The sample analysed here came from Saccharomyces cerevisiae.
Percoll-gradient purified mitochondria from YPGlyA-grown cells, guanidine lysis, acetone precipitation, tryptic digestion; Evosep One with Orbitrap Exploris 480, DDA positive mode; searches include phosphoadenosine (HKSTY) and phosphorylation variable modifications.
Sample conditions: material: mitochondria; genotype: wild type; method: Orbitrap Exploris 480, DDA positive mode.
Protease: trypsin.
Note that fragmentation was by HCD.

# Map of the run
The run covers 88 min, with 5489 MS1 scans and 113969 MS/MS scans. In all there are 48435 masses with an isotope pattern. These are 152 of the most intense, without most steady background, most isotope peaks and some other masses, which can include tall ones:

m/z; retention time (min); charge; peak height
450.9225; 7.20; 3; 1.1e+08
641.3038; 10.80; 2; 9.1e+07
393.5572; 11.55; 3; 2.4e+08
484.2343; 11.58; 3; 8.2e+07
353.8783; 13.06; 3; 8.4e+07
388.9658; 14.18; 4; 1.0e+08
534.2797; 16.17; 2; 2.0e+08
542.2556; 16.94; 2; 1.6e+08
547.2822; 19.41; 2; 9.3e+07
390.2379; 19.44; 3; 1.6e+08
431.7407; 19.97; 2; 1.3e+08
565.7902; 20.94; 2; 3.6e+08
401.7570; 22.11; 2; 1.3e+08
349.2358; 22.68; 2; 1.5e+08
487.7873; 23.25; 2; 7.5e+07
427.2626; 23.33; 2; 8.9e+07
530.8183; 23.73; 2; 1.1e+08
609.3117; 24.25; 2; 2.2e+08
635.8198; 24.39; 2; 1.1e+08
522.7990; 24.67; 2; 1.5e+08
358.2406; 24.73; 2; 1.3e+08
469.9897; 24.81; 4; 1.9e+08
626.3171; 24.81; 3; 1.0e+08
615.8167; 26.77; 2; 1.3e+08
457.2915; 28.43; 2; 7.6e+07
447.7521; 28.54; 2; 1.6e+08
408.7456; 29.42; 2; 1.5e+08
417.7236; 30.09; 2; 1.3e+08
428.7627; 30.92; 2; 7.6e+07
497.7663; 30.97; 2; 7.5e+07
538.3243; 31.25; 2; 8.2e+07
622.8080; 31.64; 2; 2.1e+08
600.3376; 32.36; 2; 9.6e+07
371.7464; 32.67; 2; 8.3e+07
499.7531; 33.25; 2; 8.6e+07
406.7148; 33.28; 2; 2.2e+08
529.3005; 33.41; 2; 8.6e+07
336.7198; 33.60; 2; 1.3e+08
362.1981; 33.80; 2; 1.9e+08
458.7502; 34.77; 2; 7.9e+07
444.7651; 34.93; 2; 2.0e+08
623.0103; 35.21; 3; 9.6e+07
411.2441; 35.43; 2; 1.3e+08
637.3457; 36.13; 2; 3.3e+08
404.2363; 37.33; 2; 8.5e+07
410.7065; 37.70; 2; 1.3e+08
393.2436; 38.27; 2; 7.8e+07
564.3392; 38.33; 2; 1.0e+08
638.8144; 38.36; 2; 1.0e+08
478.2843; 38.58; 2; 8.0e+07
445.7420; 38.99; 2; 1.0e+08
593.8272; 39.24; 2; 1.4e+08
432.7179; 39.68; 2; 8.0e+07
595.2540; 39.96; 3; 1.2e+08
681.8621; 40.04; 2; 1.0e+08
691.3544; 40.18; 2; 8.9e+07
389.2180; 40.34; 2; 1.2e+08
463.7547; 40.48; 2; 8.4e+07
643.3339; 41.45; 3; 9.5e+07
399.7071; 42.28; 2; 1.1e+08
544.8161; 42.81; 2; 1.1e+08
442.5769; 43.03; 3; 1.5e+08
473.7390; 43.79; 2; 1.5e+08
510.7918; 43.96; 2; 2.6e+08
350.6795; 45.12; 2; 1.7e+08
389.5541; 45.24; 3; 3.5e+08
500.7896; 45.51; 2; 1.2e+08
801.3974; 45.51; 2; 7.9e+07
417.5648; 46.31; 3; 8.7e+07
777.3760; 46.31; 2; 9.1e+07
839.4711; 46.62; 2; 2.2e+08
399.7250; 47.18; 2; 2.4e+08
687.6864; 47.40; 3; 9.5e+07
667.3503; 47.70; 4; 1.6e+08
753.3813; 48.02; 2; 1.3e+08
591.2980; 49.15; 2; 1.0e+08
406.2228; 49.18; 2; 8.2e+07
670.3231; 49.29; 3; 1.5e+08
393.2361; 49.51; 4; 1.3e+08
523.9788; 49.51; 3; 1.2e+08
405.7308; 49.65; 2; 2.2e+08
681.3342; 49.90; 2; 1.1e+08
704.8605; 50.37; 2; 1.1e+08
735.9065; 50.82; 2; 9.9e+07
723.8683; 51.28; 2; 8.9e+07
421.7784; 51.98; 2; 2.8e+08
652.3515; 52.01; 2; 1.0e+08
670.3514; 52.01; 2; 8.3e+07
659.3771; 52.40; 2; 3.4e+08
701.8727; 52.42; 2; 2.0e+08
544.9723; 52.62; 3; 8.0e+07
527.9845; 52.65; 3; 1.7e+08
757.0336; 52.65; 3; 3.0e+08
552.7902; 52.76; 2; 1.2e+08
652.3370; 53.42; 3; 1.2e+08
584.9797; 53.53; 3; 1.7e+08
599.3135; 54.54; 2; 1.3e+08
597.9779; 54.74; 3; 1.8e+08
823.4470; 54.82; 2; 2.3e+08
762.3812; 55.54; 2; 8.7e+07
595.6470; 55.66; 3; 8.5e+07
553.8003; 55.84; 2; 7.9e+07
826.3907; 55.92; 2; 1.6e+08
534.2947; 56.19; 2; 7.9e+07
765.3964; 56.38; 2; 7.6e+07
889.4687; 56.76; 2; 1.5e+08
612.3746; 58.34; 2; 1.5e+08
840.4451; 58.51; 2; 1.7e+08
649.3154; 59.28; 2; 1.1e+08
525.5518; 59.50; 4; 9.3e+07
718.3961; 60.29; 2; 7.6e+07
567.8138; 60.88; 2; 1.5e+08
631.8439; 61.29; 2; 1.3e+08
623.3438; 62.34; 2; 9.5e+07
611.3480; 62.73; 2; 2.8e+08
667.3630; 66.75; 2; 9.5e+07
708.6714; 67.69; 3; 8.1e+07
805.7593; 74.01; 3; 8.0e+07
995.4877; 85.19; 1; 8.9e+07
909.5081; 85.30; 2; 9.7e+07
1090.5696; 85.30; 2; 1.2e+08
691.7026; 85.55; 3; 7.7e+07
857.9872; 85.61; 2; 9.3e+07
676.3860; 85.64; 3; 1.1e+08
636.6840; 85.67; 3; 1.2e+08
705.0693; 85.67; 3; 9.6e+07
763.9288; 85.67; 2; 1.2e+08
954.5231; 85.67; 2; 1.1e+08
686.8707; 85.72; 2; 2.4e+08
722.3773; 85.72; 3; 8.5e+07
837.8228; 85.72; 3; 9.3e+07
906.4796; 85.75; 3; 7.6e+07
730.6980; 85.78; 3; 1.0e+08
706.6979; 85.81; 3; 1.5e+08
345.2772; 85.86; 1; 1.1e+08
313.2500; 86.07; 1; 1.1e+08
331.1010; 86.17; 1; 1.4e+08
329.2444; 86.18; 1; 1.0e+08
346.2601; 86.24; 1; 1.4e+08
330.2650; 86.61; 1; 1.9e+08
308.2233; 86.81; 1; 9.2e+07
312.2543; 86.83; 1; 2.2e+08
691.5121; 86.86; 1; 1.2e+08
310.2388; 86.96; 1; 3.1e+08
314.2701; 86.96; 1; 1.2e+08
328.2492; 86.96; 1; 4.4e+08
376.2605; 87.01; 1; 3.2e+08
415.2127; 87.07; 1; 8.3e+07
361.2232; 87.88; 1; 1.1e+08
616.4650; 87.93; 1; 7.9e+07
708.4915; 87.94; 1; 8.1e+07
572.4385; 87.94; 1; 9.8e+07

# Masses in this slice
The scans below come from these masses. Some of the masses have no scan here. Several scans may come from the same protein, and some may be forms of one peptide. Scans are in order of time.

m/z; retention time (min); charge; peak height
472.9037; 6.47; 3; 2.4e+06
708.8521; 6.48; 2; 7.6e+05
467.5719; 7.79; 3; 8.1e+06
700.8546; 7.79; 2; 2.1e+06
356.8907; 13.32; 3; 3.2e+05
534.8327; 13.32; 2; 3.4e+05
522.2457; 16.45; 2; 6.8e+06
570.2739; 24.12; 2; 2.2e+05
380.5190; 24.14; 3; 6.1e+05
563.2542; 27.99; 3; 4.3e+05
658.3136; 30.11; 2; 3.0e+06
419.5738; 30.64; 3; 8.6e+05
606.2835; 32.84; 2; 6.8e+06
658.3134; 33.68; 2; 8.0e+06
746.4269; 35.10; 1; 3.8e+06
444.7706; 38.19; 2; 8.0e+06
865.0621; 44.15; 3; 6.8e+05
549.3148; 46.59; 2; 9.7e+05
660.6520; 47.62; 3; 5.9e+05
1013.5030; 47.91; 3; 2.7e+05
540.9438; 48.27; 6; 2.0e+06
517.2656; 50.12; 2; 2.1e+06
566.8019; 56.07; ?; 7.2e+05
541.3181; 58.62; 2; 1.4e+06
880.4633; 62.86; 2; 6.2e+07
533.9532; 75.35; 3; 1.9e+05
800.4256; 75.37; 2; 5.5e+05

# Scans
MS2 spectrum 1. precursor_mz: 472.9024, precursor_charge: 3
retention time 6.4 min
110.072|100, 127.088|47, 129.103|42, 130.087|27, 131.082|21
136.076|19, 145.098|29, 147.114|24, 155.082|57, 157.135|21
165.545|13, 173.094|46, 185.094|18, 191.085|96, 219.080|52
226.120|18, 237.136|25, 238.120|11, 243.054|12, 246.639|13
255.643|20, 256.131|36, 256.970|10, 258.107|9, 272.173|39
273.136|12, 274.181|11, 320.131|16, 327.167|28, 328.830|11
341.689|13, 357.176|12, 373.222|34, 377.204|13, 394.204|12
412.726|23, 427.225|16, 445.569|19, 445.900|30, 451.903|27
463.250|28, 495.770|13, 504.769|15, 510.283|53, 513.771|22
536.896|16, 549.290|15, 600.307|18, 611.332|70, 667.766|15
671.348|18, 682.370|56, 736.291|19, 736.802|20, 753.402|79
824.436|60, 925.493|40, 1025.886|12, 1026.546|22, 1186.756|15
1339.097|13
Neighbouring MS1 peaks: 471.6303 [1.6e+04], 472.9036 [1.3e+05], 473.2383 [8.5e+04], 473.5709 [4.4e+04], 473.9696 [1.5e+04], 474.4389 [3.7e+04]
Interpreted peaks: H immonium = 110.072; int(AT-CO) = 145.098; b2-CH4SO = 155.082; int(AT) = 173.094; a2 = 191.085; b2 = 219.080; y4-H2O++ = 246.639; y4++ = 255.643; b3-CH4SO = 256.131; y2 = 272.173; b3 = 320.131; b4-CH4SO = 327.167; y6++ = 341.689; y3 = 373.222; y7++ = 377.204; y8++ = 412.726; y9++ = 463.250; y10-H2O++ = 504.769; y4 = 510.283; y10++ = 513.771; y11++ = 549.290; b7-CH4SO = 600.307; y5 = 611.332; y6 = 682.370; y7 = 753.402; y8 = 824.436; y9 = 925.493; y10 = 1026.546
Leading candidate: M(ox)ATATTAAATHTPR
Estimated probability: 0.99
Source protein: Succinate dehydrogenase [ubiquinone] iron-sulfur subunit, mitochondrial (SDH2, P21801)

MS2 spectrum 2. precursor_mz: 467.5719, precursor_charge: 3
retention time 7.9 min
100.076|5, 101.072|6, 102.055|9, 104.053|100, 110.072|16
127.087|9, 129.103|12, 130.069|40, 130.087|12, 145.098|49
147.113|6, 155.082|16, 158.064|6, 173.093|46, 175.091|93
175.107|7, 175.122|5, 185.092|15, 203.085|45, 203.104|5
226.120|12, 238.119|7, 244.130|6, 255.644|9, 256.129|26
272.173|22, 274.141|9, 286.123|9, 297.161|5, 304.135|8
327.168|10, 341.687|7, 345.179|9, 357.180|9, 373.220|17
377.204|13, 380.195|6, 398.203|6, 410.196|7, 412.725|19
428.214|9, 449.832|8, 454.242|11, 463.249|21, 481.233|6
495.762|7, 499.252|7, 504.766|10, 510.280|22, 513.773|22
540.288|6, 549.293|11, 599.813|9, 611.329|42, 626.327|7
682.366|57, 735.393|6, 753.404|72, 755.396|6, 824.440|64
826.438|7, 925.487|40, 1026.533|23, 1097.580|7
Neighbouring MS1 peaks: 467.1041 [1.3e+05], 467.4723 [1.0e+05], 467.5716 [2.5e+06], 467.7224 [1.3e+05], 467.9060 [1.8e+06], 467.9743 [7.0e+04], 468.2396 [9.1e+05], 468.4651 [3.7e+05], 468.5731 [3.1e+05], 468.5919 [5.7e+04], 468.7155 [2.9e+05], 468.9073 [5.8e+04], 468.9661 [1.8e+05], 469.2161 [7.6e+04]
Relative to scan 1, this peptide measures about 15.99 Da lighter. Shared peaks include that scan's y7++, y8, y8++, y9, y9++, y10, y10++ and y11++. Moved by the same mass: that scan's b2 to 203.085, b3 to 304.135.
Interpreted peaks: M immonium = 104.053; H immonium = 110.072; int(AT-CO) = 145.098; int(AT-H2O) = 155.082; int(AT) = 173.093; a2 = 175.091; int(TT-CO) = 175.107; y1 = 175.122; int(TT-H2O) = 185.092; b2 = 203.085; int(TT) = 203.104; int(ATA-H2O) = 226.120; int(ATA) = 244.130; y4++ = 255.644; int(TAT-H2O) = 256.129; y2 = 272.173; int(TAT) = 274.141; b3-H2O = 286.123; y5-H2O++ = 297.161; b3 = 304.135; y6++ = 341.687; int(ATAT) = 345.179; y3 = 373.220; y7++ = 377.204; y8++ = 412.725; y9-H2O++ = 454.242; y9++ = 463.249; y10-H2O++ = 504.766; y4 = 510.280; y10++ = 513.773; y11-H2O++ = 540.288; y11++ = 549.293; y12++ = 599.813; y5 = 611.329; y13-H2O++ = 626.327; y6 = 682.366; y7-H2O = 735.393; y7 = 753.404; y8 = 824.440; y9 = 925.487; y10 = 1026.533; y11 = 1097.580
Leading candidate: MATATTAAATHTPR
Estimated probability: 0.99
Source protein: Succinate dehydrogenase [ubiquinone] iron-sulfur subunit, mitochondrial (SDH2, P21801)

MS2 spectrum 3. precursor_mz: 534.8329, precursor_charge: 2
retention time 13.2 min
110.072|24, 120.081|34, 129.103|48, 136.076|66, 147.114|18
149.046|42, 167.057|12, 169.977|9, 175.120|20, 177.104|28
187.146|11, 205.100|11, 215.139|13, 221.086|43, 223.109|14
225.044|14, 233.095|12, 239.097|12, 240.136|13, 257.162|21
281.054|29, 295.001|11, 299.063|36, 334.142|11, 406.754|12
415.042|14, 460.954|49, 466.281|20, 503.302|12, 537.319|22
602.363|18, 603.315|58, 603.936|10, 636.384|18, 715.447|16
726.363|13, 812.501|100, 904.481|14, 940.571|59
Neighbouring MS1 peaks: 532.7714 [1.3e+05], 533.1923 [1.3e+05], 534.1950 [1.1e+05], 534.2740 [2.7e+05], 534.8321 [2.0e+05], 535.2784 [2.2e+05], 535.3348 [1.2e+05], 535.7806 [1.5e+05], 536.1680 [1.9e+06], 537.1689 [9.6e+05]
Interpreted peaks: y1 = 175.120; b3-NH3 = 240.136; b3 = 257.162; y7++ = 406.754; y4 = 503.302; y5 = 602.363; y6 = 715.447; y7 = 812.501; y9 = 940.571
Leading candidate: KGAPLVTQVR
Estimated probability: 0.99
Source protein: Large ribosomal subunit protein bL33m (MRPL39, P36533)

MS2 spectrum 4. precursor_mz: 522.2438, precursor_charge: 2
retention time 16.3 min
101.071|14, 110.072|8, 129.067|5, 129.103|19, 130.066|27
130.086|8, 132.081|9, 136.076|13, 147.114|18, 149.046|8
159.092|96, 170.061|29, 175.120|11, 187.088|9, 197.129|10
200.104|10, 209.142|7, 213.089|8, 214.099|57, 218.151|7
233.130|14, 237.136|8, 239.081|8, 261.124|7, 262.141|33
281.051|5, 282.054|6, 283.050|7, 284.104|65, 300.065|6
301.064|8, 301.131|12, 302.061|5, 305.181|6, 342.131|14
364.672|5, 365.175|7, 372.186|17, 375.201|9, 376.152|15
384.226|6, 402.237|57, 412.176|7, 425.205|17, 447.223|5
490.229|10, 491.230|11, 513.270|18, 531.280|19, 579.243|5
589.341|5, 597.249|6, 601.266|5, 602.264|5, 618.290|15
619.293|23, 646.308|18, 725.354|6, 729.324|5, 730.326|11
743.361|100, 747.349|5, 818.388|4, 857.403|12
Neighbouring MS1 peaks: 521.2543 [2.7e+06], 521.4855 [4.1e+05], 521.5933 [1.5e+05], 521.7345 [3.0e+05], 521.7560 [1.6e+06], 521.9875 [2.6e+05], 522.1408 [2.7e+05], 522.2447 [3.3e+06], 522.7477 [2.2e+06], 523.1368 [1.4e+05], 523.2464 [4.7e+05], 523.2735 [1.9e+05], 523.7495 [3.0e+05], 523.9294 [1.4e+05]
Interpreted peaks: y1-H2O = 129.103; y1-NH3 = 130.086; y1 = 147.114; W immonium = 159.092; int(PD) = 213.089; y2 = 218.151; b2-NH3 = 284.104; b2 = 301.131; y3 = 305.181; int(PDE) = 342.131; y7++ = 372.186; y4-H2O = 384.226; y4 = 402.237; y5-H2O = 513.270; y5 = 531.280; y6 = 646.308; y7-H2O = 725.354; y7 = 743.361; y8 = 857.403
Leading candidate: WNPDEPSAK
Estimated probability: 0.99
Source protein: Succinate dehydrogenase [ubiquinone] iron-sulfur subunit, mitochondrial (SDH2, P21801)

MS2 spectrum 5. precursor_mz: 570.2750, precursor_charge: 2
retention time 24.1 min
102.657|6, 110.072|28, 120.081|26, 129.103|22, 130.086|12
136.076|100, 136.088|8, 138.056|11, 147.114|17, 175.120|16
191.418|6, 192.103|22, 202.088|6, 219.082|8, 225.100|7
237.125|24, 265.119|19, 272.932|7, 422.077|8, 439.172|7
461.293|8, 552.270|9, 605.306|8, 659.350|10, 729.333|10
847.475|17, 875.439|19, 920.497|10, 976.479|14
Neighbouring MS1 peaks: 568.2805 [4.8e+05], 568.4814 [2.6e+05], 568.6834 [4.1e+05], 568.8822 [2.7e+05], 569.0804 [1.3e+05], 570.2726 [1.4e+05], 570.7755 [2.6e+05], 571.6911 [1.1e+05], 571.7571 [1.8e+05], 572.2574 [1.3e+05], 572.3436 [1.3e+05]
Interpreted peaks: H immonium = 110.072; F immonium = 120.081; y1-H2O = 129.103; y1-NH3 = 130.086; Y immonium = 136.076; y1 = 147.114; a2 = 237.125; b2 = 265.119; y5 = 659.350; y7 = 875.439; y8 = 976.479
Leading candidate: YTTDFDHIK
Estimated probability: 0.98
Source protein: Glutathione S-transferase omega-like 2 (ECM4, P36156)

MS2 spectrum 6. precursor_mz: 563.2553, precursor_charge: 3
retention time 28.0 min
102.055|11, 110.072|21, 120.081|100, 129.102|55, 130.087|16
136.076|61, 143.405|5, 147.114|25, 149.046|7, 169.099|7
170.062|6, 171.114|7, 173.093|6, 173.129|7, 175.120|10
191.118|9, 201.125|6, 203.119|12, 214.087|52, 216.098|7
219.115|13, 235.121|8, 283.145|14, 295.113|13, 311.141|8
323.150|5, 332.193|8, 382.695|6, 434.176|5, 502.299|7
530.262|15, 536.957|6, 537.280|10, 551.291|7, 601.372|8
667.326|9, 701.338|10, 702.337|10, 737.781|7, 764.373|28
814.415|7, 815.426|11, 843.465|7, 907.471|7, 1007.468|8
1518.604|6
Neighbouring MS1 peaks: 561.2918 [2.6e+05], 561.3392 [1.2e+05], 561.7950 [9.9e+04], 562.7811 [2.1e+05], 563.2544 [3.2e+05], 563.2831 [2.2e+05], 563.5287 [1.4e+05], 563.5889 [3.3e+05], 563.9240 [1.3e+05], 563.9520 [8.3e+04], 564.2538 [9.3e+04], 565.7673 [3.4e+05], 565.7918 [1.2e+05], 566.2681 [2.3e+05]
Interpreted peaks: E immonium = 102.055; H immonium = 110.072; F immonium = 120.081; y1-H2O = 129.102; y1-NH3 = 130.087; Y immonium = 136.076; y1 = 147.114; int(AT) = 173.093; int(TN) = 216.098; int(PH) = 235.121; b2 = 295.113; y6++ = 382.695; y4 = 530.262; y5 = 667.326; y6 = 764.373; y8 = 1007.468
Leading candidate: FM(ox)VDATNEPHYGYK
Estimated probability: 0.90
Source protein: Glutathione S-transferase omega-like 2 (ECM4, P36156)

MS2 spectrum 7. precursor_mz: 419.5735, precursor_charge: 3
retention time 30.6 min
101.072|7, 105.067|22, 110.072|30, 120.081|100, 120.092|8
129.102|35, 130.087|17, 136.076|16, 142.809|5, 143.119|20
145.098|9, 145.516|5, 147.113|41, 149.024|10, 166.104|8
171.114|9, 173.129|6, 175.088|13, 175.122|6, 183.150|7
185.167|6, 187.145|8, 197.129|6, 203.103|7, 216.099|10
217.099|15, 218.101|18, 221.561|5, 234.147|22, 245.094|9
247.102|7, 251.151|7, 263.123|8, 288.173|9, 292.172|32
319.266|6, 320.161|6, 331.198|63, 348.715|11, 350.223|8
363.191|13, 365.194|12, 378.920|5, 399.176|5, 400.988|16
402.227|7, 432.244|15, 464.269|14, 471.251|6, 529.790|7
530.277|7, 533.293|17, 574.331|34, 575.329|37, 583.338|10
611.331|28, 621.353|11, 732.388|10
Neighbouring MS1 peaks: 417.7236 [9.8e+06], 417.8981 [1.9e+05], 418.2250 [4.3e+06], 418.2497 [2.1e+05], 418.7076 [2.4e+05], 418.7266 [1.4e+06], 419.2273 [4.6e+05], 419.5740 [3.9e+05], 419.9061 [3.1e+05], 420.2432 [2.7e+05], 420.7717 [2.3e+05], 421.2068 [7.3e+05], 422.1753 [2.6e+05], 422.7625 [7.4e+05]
Interpreted peaks: H immonium = 110.072; F immonium = 120.081; y1-H2O = 129.102; y1-NH3 = 130.087; y1 = 147.113; y3++ = 166.104; a2 = 185.167; int(TT) = 203.103; y2 = 234.147; int(LH) = 251.151; y3 = 331.198; b3 = 350.223; int(LHN) = 365.194; int(HNF) = 399.176; y4 = 432.244; b4 = 464.269; y5 = 533.293; a5 = 583.338; b5 = 611.331
Leading candidate: VLHNFLTTPSK
Estimated probability: 0.99
Source protein: Mitochondrial distribution and morphology protein 10 (MDM10, P18409)

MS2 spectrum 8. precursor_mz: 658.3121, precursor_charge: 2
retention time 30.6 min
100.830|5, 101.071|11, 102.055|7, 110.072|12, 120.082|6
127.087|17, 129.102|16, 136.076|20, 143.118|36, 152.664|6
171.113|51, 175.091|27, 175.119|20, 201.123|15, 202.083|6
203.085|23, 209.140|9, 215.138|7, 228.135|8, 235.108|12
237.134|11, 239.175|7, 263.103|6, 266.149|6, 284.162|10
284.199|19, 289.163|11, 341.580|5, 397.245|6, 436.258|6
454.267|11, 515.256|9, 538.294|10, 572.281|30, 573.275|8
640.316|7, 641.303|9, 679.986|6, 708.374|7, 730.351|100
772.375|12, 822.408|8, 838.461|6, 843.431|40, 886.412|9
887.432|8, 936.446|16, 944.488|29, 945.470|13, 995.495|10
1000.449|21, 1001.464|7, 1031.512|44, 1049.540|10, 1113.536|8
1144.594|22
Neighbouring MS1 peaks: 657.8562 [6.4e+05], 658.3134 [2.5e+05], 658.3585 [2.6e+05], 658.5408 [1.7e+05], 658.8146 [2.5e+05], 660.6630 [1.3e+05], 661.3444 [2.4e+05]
Interpreted peaks: Y immonium = 136.076; a2 = 175.091; y1 = 175.119; b2 = 203.085; y4 = 538.294; y6 = 772.375; y7-CH4SO = 822.408; y7 = 886.412; y8 = 1000.449; y9-CH4SO = 1049.540; y9 = 1113.536
Leading candidate: AMLNNSM(ox)SLYR
Estimated probability: 0.99
Source protein: Succinate dehydrogenase [ubiquinone] iron-sulfur subunit, mitochondrial (SDH2, P21801)

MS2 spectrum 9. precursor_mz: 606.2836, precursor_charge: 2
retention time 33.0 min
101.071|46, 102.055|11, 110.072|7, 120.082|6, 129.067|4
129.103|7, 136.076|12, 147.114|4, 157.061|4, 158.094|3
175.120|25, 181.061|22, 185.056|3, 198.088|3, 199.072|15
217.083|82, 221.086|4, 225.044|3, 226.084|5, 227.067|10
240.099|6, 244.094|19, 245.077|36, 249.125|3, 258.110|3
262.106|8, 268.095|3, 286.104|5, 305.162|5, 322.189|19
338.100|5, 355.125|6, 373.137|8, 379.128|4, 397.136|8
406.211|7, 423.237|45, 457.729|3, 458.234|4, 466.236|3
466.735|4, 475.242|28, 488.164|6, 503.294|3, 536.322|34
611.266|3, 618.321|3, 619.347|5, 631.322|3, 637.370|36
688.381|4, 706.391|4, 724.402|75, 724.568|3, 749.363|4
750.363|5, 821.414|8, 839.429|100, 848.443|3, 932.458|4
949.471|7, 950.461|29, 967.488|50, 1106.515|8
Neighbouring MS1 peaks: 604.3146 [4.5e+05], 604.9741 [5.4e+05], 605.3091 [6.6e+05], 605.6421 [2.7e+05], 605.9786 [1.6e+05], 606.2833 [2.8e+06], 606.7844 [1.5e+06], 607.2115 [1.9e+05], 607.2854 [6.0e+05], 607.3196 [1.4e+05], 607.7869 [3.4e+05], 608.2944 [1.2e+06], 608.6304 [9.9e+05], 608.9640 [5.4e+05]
Interpreted peaks: Q immonium = 101.071; E immonium = 102.055; F immonium = 120.082; y1-NH3 = 158.094; y1 = 175.120; a2 = 217.083; b2-H2O = 227.067; int(EQ-H2O) = 240.099; int(QD) = 244.094; b2 = 245.077; int(TF) = 249.125; int(EQ) = 258.110; y2-NH3 = 305.162; y2 = 322.189; b3-H2O = 355.125; b3 = 373.137; y3-NH3 = 406.211; y3 = 423.237; y8-H2O++ = 475.242; b4 = 488.164; y4 = 536.322; y5 = 637.370; y6-H2O = 706.391; y6 = 724.402; y7-H2O = 821.414; y7 = 839.429; y8-H2O = 949.471; y8-NH3 = 950.461; y8 = 967.488
Leading candidate: DEQDSTLTFR
Estimated probability: 0.99
Source protein: Succinate dehydrogenase [ubiquinone] iron-sulfur subunit, mitochondrial (SDH2, P21801)

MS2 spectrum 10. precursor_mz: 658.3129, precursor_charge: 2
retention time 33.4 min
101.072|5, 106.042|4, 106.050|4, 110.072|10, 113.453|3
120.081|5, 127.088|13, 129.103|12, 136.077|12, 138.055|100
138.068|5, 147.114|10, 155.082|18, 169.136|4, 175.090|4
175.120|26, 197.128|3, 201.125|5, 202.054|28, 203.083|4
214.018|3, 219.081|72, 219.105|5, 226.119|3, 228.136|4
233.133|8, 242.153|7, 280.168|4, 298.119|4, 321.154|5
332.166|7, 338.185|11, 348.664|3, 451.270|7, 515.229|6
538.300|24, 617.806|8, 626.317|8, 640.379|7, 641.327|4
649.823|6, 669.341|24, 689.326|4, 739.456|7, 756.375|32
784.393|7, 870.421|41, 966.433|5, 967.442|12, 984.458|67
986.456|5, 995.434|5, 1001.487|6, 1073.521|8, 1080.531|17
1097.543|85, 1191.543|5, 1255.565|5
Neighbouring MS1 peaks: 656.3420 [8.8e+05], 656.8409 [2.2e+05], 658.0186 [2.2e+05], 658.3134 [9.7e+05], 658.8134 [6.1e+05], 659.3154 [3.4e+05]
Interpreted peaks: Y immonium = 136.077; b2-CH4SO = 155.082; y1 = 175.120; int(SL) = 201.125; b2 = 219.081; int(LN) = 228.136; y2-NH3 = 321.154; b3 = 332.166; y2 = 338.185; y3 = 451.270; y4 = 538.300; precursor-CH4SO++ = 626.317; y5 = 669.341; y6 = 756.375; y7 = 870.421; y8-NH3 = 967.442; y8 = 984.458; y9-NH3 = 1080.531; y9 = 1097.543
Leading candidate: AM(ox)LNNSMSLYR
Estimated probability: 0.99
Source protein: Succinate dehydrogenase [ubiquinone] iron-sulfur subunit, mitochondrial (SDH2, P21801)

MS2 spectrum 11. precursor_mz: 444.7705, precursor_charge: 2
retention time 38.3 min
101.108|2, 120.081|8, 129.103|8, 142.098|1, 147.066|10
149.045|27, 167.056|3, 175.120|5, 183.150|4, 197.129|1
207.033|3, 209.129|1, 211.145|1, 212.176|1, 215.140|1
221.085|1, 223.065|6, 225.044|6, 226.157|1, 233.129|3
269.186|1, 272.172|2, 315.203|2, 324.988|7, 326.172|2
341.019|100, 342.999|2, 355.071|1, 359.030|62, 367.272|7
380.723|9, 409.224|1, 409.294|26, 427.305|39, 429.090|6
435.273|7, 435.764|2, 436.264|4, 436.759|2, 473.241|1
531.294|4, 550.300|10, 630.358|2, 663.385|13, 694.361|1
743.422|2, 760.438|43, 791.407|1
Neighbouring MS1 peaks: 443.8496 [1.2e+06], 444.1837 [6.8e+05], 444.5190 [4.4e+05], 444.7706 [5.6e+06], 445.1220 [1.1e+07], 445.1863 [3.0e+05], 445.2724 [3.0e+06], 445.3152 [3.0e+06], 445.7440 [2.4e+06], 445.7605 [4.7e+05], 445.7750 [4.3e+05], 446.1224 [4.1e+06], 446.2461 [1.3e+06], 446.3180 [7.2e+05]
Interpreted peaks: a1 = 101.108; F immonium = 120.081; y1 = 175.120; b2-NH3 = 209.129; b2 = 226.157; int(PLD) = 326.172; y6++ = 380.723; y3 = 435.273; precursor-H2O++ = 435.764; int(PLDF) = 473.241; y4 = 550.300; y5 = 663.385; y6 = 760.438
Leading candidate: KPLDFLR
Estimated probability: 0.99
Source protein: Large ribosomal subunit protein bL33m (MRPL39, P36533)

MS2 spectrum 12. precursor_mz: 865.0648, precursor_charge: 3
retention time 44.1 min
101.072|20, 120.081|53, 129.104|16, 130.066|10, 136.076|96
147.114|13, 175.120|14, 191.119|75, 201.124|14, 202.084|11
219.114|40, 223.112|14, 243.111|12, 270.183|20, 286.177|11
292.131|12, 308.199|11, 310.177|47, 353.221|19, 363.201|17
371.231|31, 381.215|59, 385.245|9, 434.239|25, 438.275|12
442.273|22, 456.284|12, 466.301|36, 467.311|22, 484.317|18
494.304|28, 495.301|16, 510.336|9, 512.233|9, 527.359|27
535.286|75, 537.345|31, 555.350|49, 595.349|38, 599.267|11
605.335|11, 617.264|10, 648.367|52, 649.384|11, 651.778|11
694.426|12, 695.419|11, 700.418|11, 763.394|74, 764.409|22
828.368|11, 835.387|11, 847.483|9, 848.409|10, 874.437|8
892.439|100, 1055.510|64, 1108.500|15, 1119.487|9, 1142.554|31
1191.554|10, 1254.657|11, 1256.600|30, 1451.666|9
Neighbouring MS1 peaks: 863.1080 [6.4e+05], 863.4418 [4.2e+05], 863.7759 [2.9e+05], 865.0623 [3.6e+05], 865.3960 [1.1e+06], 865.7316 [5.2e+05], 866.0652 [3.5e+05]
Interpreted peaks: Q immonium = 101.072; F immonium = 120.081; Y immonium = 136.076; y1 = 175.120; a2 = 191.119; int(NS) = 202.084; b2 = 219.114; int(QN) = 243.111; int(ITA) = 286.177; int(YQ) = 292.131; y3 = 363.201; y4 = 434.239; int(STHW) = 512.233; y5 = 535.286; y6 = 648.367; y7 = 763.394; b7 = 835.387; y8-H2O = 874.437; y8 = 892.439; y9 = 1055.510; b9 = 1108.500; y10 = 1142.554; b10-H2O = 1191.554; y11 = 1256.600; b12 = 1451.666
Leading candidate: AFYQSTHWSTQNSYEDITATSR
Estimated probability: 0.99
Source protein: Mitochondrial distribution and morphology protein 10 (MDM10, P18409)

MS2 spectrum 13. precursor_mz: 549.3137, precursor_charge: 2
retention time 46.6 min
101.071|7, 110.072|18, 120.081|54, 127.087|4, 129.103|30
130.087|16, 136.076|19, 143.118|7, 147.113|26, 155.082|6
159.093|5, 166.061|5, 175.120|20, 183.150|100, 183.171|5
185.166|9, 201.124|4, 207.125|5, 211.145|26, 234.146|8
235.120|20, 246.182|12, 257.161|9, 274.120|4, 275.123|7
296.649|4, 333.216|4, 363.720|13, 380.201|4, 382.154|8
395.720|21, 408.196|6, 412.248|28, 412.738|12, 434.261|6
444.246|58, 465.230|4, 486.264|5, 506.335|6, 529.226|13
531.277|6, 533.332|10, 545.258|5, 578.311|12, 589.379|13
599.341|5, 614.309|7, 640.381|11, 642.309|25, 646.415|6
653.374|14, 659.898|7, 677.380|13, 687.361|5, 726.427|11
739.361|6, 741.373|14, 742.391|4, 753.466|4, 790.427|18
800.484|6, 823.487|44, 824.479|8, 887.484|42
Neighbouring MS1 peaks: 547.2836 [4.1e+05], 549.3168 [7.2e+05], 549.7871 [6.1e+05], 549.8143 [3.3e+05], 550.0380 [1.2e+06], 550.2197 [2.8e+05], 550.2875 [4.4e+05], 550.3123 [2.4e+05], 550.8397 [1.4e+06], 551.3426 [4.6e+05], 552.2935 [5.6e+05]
Interpreted peaks: H immonium = 110.072; F immonium = 120.081; y1-H2O = 129.103; y1-NH3 = 130.087; y1 = 147.113; a2 = 183.150; int(PH-CO) = 207.125; b2 = 211.145; int(PH) = 235.120; y2 = 246.182; b5++ = 296.649; y6-CH4SO++ = 363.720; int(PHM(ox)) = 382.154; y6++ = 395.720; int(M(ox)FI) = 408.196; y7-CH4SO++ = 412.248; y7++ = 444.246; y4 = 506.335; int(PHM(ox)F) = 529.226; int(HM(ox)FI) = 545.258; int(PHM(ox)FI) = 642.309; y5 = 653.374; y6-CH4SO = 726.427; b6 = 739.361; int(PHM(ox)FIV) = 741.373; y6 = 790.427; y7-CH4SO = 823.487; y7 = 887.484
Leading candidate: PLPHM(ox)FIVK
Estimated probability: 0.99
Source protein: Succinate dehydrogenase [ubiquinone] iron-sulfur subunit, mitochondrial (SDH2, P21801)

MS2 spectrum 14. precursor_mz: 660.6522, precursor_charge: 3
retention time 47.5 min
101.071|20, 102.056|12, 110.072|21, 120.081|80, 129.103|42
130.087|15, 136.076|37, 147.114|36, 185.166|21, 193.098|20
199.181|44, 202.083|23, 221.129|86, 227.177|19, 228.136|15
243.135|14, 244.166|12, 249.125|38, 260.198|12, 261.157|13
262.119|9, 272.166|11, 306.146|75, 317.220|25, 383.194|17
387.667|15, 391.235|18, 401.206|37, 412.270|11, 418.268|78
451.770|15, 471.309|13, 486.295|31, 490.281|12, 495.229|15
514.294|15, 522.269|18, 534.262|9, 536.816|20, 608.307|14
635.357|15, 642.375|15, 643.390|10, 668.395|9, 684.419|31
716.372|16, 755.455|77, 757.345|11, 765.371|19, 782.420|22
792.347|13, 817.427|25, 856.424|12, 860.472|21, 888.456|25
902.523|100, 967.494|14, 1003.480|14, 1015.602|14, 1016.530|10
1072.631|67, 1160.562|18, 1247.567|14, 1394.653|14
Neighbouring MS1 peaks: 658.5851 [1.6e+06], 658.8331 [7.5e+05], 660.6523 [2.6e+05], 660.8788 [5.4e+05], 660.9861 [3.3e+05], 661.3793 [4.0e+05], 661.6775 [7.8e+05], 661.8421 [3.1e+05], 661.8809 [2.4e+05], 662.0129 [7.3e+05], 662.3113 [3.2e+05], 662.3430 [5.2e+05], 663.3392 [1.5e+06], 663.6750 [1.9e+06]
Interpreted peaks: E immonium = 102.056; H immonium = 110.072; F immonium = 120.081; y1-H2O = 129.103; y1-NH3 = 130.087; y1 = 147.114; a2 = 199.181; b2 = 227.177; y3 = 412.270; b7-NH3 = 716.372; y6 = 757.345; y7 = 856.424; y8 = 1003.480; y10 = 1247.567; y11 = 1394.653
Leading candidate: ILNSSAFDEFVDDDHKK
Estimated probability: 0.90
Source protein: Glutathione S-transferase omega-like 2 (ECM4, P36156)

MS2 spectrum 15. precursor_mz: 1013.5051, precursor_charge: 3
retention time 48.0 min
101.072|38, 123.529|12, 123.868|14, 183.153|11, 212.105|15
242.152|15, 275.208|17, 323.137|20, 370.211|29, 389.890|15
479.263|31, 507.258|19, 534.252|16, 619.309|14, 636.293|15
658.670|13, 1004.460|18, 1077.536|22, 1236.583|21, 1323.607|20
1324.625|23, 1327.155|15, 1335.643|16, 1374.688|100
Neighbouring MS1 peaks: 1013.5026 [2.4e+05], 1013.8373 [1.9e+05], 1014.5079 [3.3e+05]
Interpreted peaks: a1 = 101.072; b2 = 242.152; y2 = 275.208; b3 = 370.211; y5 = 619.309; y11 = 1236.583; y12 = 1323.607
Leading candidate: QLQPNLNFSVSSANTLSSDNTTVDNDKK as its M+1 isotope
Estimated probability: 0.55
Source protein: Mitochondrial distribution and morphology protein 10 (MDM10, P18409), if the peptide is right

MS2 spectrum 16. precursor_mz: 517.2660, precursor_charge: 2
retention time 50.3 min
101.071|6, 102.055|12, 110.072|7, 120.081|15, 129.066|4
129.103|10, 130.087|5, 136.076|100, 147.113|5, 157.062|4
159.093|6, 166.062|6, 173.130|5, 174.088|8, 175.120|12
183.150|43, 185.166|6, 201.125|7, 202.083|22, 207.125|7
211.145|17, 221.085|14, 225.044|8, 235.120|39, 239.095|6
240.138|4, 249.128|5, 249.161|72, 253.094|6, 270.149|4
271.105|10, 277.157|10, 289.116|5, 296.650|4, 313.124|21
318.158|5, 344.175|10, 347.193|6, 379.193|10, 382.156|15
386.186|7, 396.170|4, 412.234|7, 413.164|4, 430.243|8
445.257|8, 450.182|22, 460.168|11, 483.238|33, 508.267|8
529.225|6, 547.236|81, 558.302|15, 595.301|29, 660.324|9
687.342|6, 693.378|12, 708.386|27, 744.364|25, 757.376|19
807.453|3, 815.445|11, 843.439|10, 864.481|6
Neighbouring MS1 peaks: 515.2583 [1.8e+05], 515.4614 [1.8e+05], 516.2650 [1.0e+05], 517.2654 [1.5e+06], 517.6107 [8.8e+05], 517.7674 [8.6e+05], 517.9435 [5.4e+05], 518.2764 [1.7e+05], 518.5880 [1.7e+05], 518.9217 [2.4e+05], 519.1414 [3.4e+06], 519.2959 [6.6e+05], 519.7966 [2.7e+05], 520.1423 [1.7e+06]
Interpreted peaks: H immonium = 110.072; F immonium = 120.081; Y immonium = 136.076; int(PL-CO) = 183.150; int(PH-CO) = 207.125; int(PL) = 211.145; int(PH) = 235.120; a2 = 249.161; b2 = 277.157; y2 = 313.124; y6-CH4SO++ = 347.193; y6++ = 379.193; int(PHM(ox)) = 382.156; y3-CH4SO = 386.186; int(PLPH) = 445.257; y3 = 450.182; y4-CH4SO = 483.238; precursor-H2O++ = 508.267; y4-H2O = 529.225; y4 = 547.236; y5 = 660.324; y6-CH4SO = 693.378; y6 = 757.376
Leading candidate: IYPLPHM(ox)F
Estimated probability: 0.99
Source protein: Succinate dehydrogenase [ubiquinone] iron-sulfur subunit, mitochondrial (SDH2, P21801)

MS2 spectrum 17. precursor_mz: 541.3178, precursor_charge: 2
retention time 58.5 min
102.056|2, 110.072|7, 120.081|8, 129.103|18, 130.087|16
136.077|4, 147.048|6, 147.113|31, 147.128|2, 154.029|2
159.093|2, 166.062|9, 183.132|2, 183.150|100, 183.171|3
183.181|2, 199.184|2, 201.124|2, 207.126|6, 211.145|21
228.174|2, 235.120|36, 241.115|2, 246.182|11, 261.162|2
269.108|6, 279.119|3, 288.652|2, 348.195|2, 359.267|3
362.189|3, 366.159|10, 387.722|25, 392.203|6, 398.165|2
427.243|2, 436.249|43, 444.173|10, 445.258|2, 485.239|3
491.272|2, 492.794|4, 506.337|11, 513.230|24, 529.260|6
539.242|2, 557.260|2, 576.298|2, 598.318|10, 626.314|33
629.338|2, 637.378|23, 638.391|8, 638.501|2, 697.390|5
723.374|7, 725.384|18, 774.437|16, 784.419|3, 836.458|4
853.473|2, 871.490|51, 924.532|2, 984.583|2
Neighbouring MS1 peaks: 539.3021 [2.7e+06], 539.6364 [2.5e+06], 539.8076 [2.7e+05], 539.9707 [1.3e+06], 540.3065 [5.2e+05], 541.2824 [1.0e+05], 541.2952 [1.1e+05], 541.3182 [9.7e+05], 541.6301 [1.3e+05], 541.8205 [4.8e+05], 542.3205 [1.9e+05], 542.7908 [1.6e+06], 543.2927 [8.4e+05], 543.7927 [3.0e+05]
Relative to scan 13, this peptide measures about 15.99 Da lighter. The peaks in common include scan 13's b2, y1, y2 and y4. Shifted by that mass, divided by the ion's charge: that scan's b5++ to 288.652, b6 to 723.374, y5 to 637.378, y6 to 774.437, y6++ to 387.722.
Interpreted peaks: H immonium = 110.072; F immonium = 120.081; y1-H2O = 129.103; y1-NH3 = 130.087; y1 = 147.113; a2 = 183.150; int(PH-CO) = 207.126; b2 = 211.145; y2-H2O = 228.174; int(PH) = 235.120; int(HM-CO) = 241.115; y2 = 246.182; int(FI) = 261.162; int(HM) = 269.108; int(MF) = 279.119; b5++ = 288.652; y3 = 359.267; b6++ = 362.189; int(PHM) = 366.159; y6++ = 387.722; int(MFI) = 392.203; b4-H2O = 427.243; y7++ = 436.249; b4 = 445.258; int(MFIV) = 491.272; y8++ = 492.794; y4 = 506.337; int(PHMF) = 513.230; int(HMFI) = 529.260; b5 = 576.298; int(PHMFI) = 626.314; y5 = 637.378; b6 = 723.374; int(PHMFIV) = 725.384; y6 = 774.437; b7 = 836.458; y7 = 871.490; y8 = 984.583
Leading candidate: PLPHMFIVK
Estimated probability: 0.99
Source protein: Succinate dehydrogenase [ubiquinone] iron-sulfur subunit, mitochondrial (SDH2, P21801)

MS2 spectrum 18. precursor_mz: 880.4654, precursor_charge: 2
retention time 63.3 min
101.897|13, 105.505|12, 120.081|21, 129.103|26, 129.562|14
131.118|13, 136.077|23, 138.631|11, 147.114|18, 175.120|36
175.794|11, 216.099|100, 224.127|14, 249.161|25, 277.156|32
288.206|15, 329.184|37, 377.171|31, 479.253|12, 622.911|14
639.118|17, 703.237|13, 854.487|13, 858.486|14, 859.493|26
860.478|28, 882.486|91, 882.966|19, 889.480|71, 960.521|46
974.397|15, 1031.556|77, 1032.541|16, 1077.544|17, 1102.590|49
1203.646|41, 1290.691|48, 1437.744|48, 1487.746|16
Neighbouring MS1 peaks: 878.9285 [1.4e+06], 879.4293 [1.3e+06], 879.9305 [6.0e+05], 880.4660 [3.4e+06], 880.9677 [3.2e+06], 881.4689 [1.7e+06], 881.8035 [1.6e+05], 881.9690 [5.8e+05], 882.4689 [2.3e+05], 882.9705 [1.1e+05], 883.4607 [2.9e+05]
Interpreted peaks: -
Leading candidate: no confident match

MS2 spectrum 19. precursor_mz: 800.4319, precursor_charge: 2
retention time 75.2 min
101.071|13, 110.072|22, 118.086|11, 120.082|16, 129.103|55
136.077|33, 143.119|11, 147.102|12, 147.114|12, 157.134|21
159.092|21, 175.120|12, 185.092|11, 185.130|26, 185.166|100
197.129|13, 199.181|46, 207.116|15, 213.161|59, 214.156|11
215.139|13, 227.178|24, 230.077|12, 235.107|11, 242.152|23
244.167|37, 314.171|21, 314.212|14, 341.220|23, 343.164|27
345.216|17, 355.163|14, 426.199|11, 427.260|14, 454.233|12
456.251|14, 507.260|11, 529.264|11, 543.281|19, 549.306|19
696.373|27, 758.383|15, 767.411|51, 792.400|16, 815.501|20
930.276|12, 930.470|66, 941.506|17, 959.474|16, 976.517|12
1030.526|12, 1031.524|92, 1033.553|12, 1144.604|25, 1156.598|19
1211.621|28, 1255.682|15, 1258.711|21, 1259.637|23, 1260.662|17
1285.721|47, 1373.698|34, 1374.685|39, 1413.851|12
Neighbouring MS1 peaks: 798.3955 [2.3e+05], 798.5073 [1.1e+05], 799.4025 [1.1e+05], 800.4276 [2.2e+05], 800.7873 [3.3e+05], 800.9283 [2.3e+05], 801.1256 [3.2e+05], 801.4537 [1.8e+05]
Interpreted peaks: F immonium = 120.082; Y immonium = 136.077; y1 = 175.120; a2 = 199.181; b2 = 227.178; b3 = 341.220; int(LND) = 343.164; b4 = 456.251; y9-H2O++ = 507.260; y5 = 549.306; y6 = 696.373; y7 = 767.411; y8 = 930.470; y9 = 1031.524; b9-H2O = 1033.553; y10 = 1144.604; y11 = 1259.637; y12 = 1373.698
Leading candidate: LLNDLTYAFSSSLR
Estimated probability: 0.90
Source protein: Mitochondrial distribution and morphology protein 10 (MDM10, P18409)

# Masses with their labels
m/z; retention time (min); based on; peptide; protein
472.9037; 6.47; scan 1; M(ox)ATATTAAATHTPR; SDH2
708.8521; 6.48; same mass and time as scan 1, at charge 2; M(ox)ATATTAAATHTPR; SDH2
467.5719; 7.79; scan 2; MATATTAAATHTPR; SDH2
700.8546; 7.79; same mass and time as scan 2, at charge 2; MATATTAAATHTPR; SDH2
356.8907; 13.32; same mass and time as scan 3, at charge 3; KGAPLVTQVR; MRPL39
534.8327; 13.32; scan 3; KGAPLVTQVR; MRPL39
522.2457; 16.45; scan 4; WNPDEPSAK; SDH2
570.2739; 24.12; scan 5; YTTDFDHIK; ECM4
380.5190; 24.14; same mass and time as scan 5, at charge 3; YTTDFDHIK; ECM4
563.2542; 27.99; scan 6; FM(ox)VDATNEPHYGYK; ECM4
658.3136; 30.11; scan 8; AMLNNSM(ox)SLYR; SDH2
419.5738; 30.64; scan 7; VLHNFLTTPSK; MDM10
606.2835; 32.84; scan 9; DEQDSTLTFR; SDH2
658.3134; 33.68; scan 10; AM(ox)LNNSMSLYR; SDH2
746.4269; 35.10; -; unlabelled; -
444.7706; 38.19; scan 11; KPLDFLR; MRPL39
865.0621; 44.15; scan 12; AFYQSTHWSTQNSYEDITATSR; MDM10
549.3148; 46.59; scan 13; PLPHM(ox)FIVK; SDH2
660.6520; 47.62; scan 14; ILNSSAFDEFVDDDHKK; ECM4
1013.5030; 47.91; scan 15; QLQPNLNFSVSSANTLSSDNTTVDNDKK as its M+1 isotope (uncertain); MDM10, if the peptide is right
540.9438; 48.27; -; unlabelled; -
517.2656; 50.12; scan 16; IYPLPHM(ox)F; SDH2
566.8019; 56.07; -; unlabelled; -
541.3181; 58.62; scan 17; PLPHMFIVK; SDH2
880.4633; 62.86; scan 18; unlabelled; -
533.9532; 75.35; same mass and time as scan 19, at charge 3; LLNDLTYAFSSSLR; MDM10
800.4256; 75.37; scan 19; LLNDLTYAFSSSLR; MDM10

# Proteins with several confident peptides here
- Scans 1, 2, 4, 8, 9, 10, 13, 16 and 17: 6 peptides of Succinate dehydrogenase [ubiquinone] iron-sulfur subunit, mitochondrial (SDH2, P21801). These scans cover residues 19-32, 41-49, 75-84, 121-131 and 225-235 of its 266 residues.
- Scans 3 and 11: 2 peptides of Large ribosomal subunit protein bL33m (MRPL39, P36533). These scans cover residues 29-38 and 61-67 of its 70 residues.
- Scans 5, 6 and 14: 3 peptides of Glutathione S-transferase omega-like 2 (ECM4, P36156). These scans cover residues 126-139, 180-196 and 335-343 of its 370 residues.
- Scans 7, 12 and 19: 3 peptides of Mitochondrial distribution and morphology protein 10 (MDM10, P18409). These scans cover residues 11-32, 210-220 and 378-391 of its 493 residues. Scan 15 may belong here too.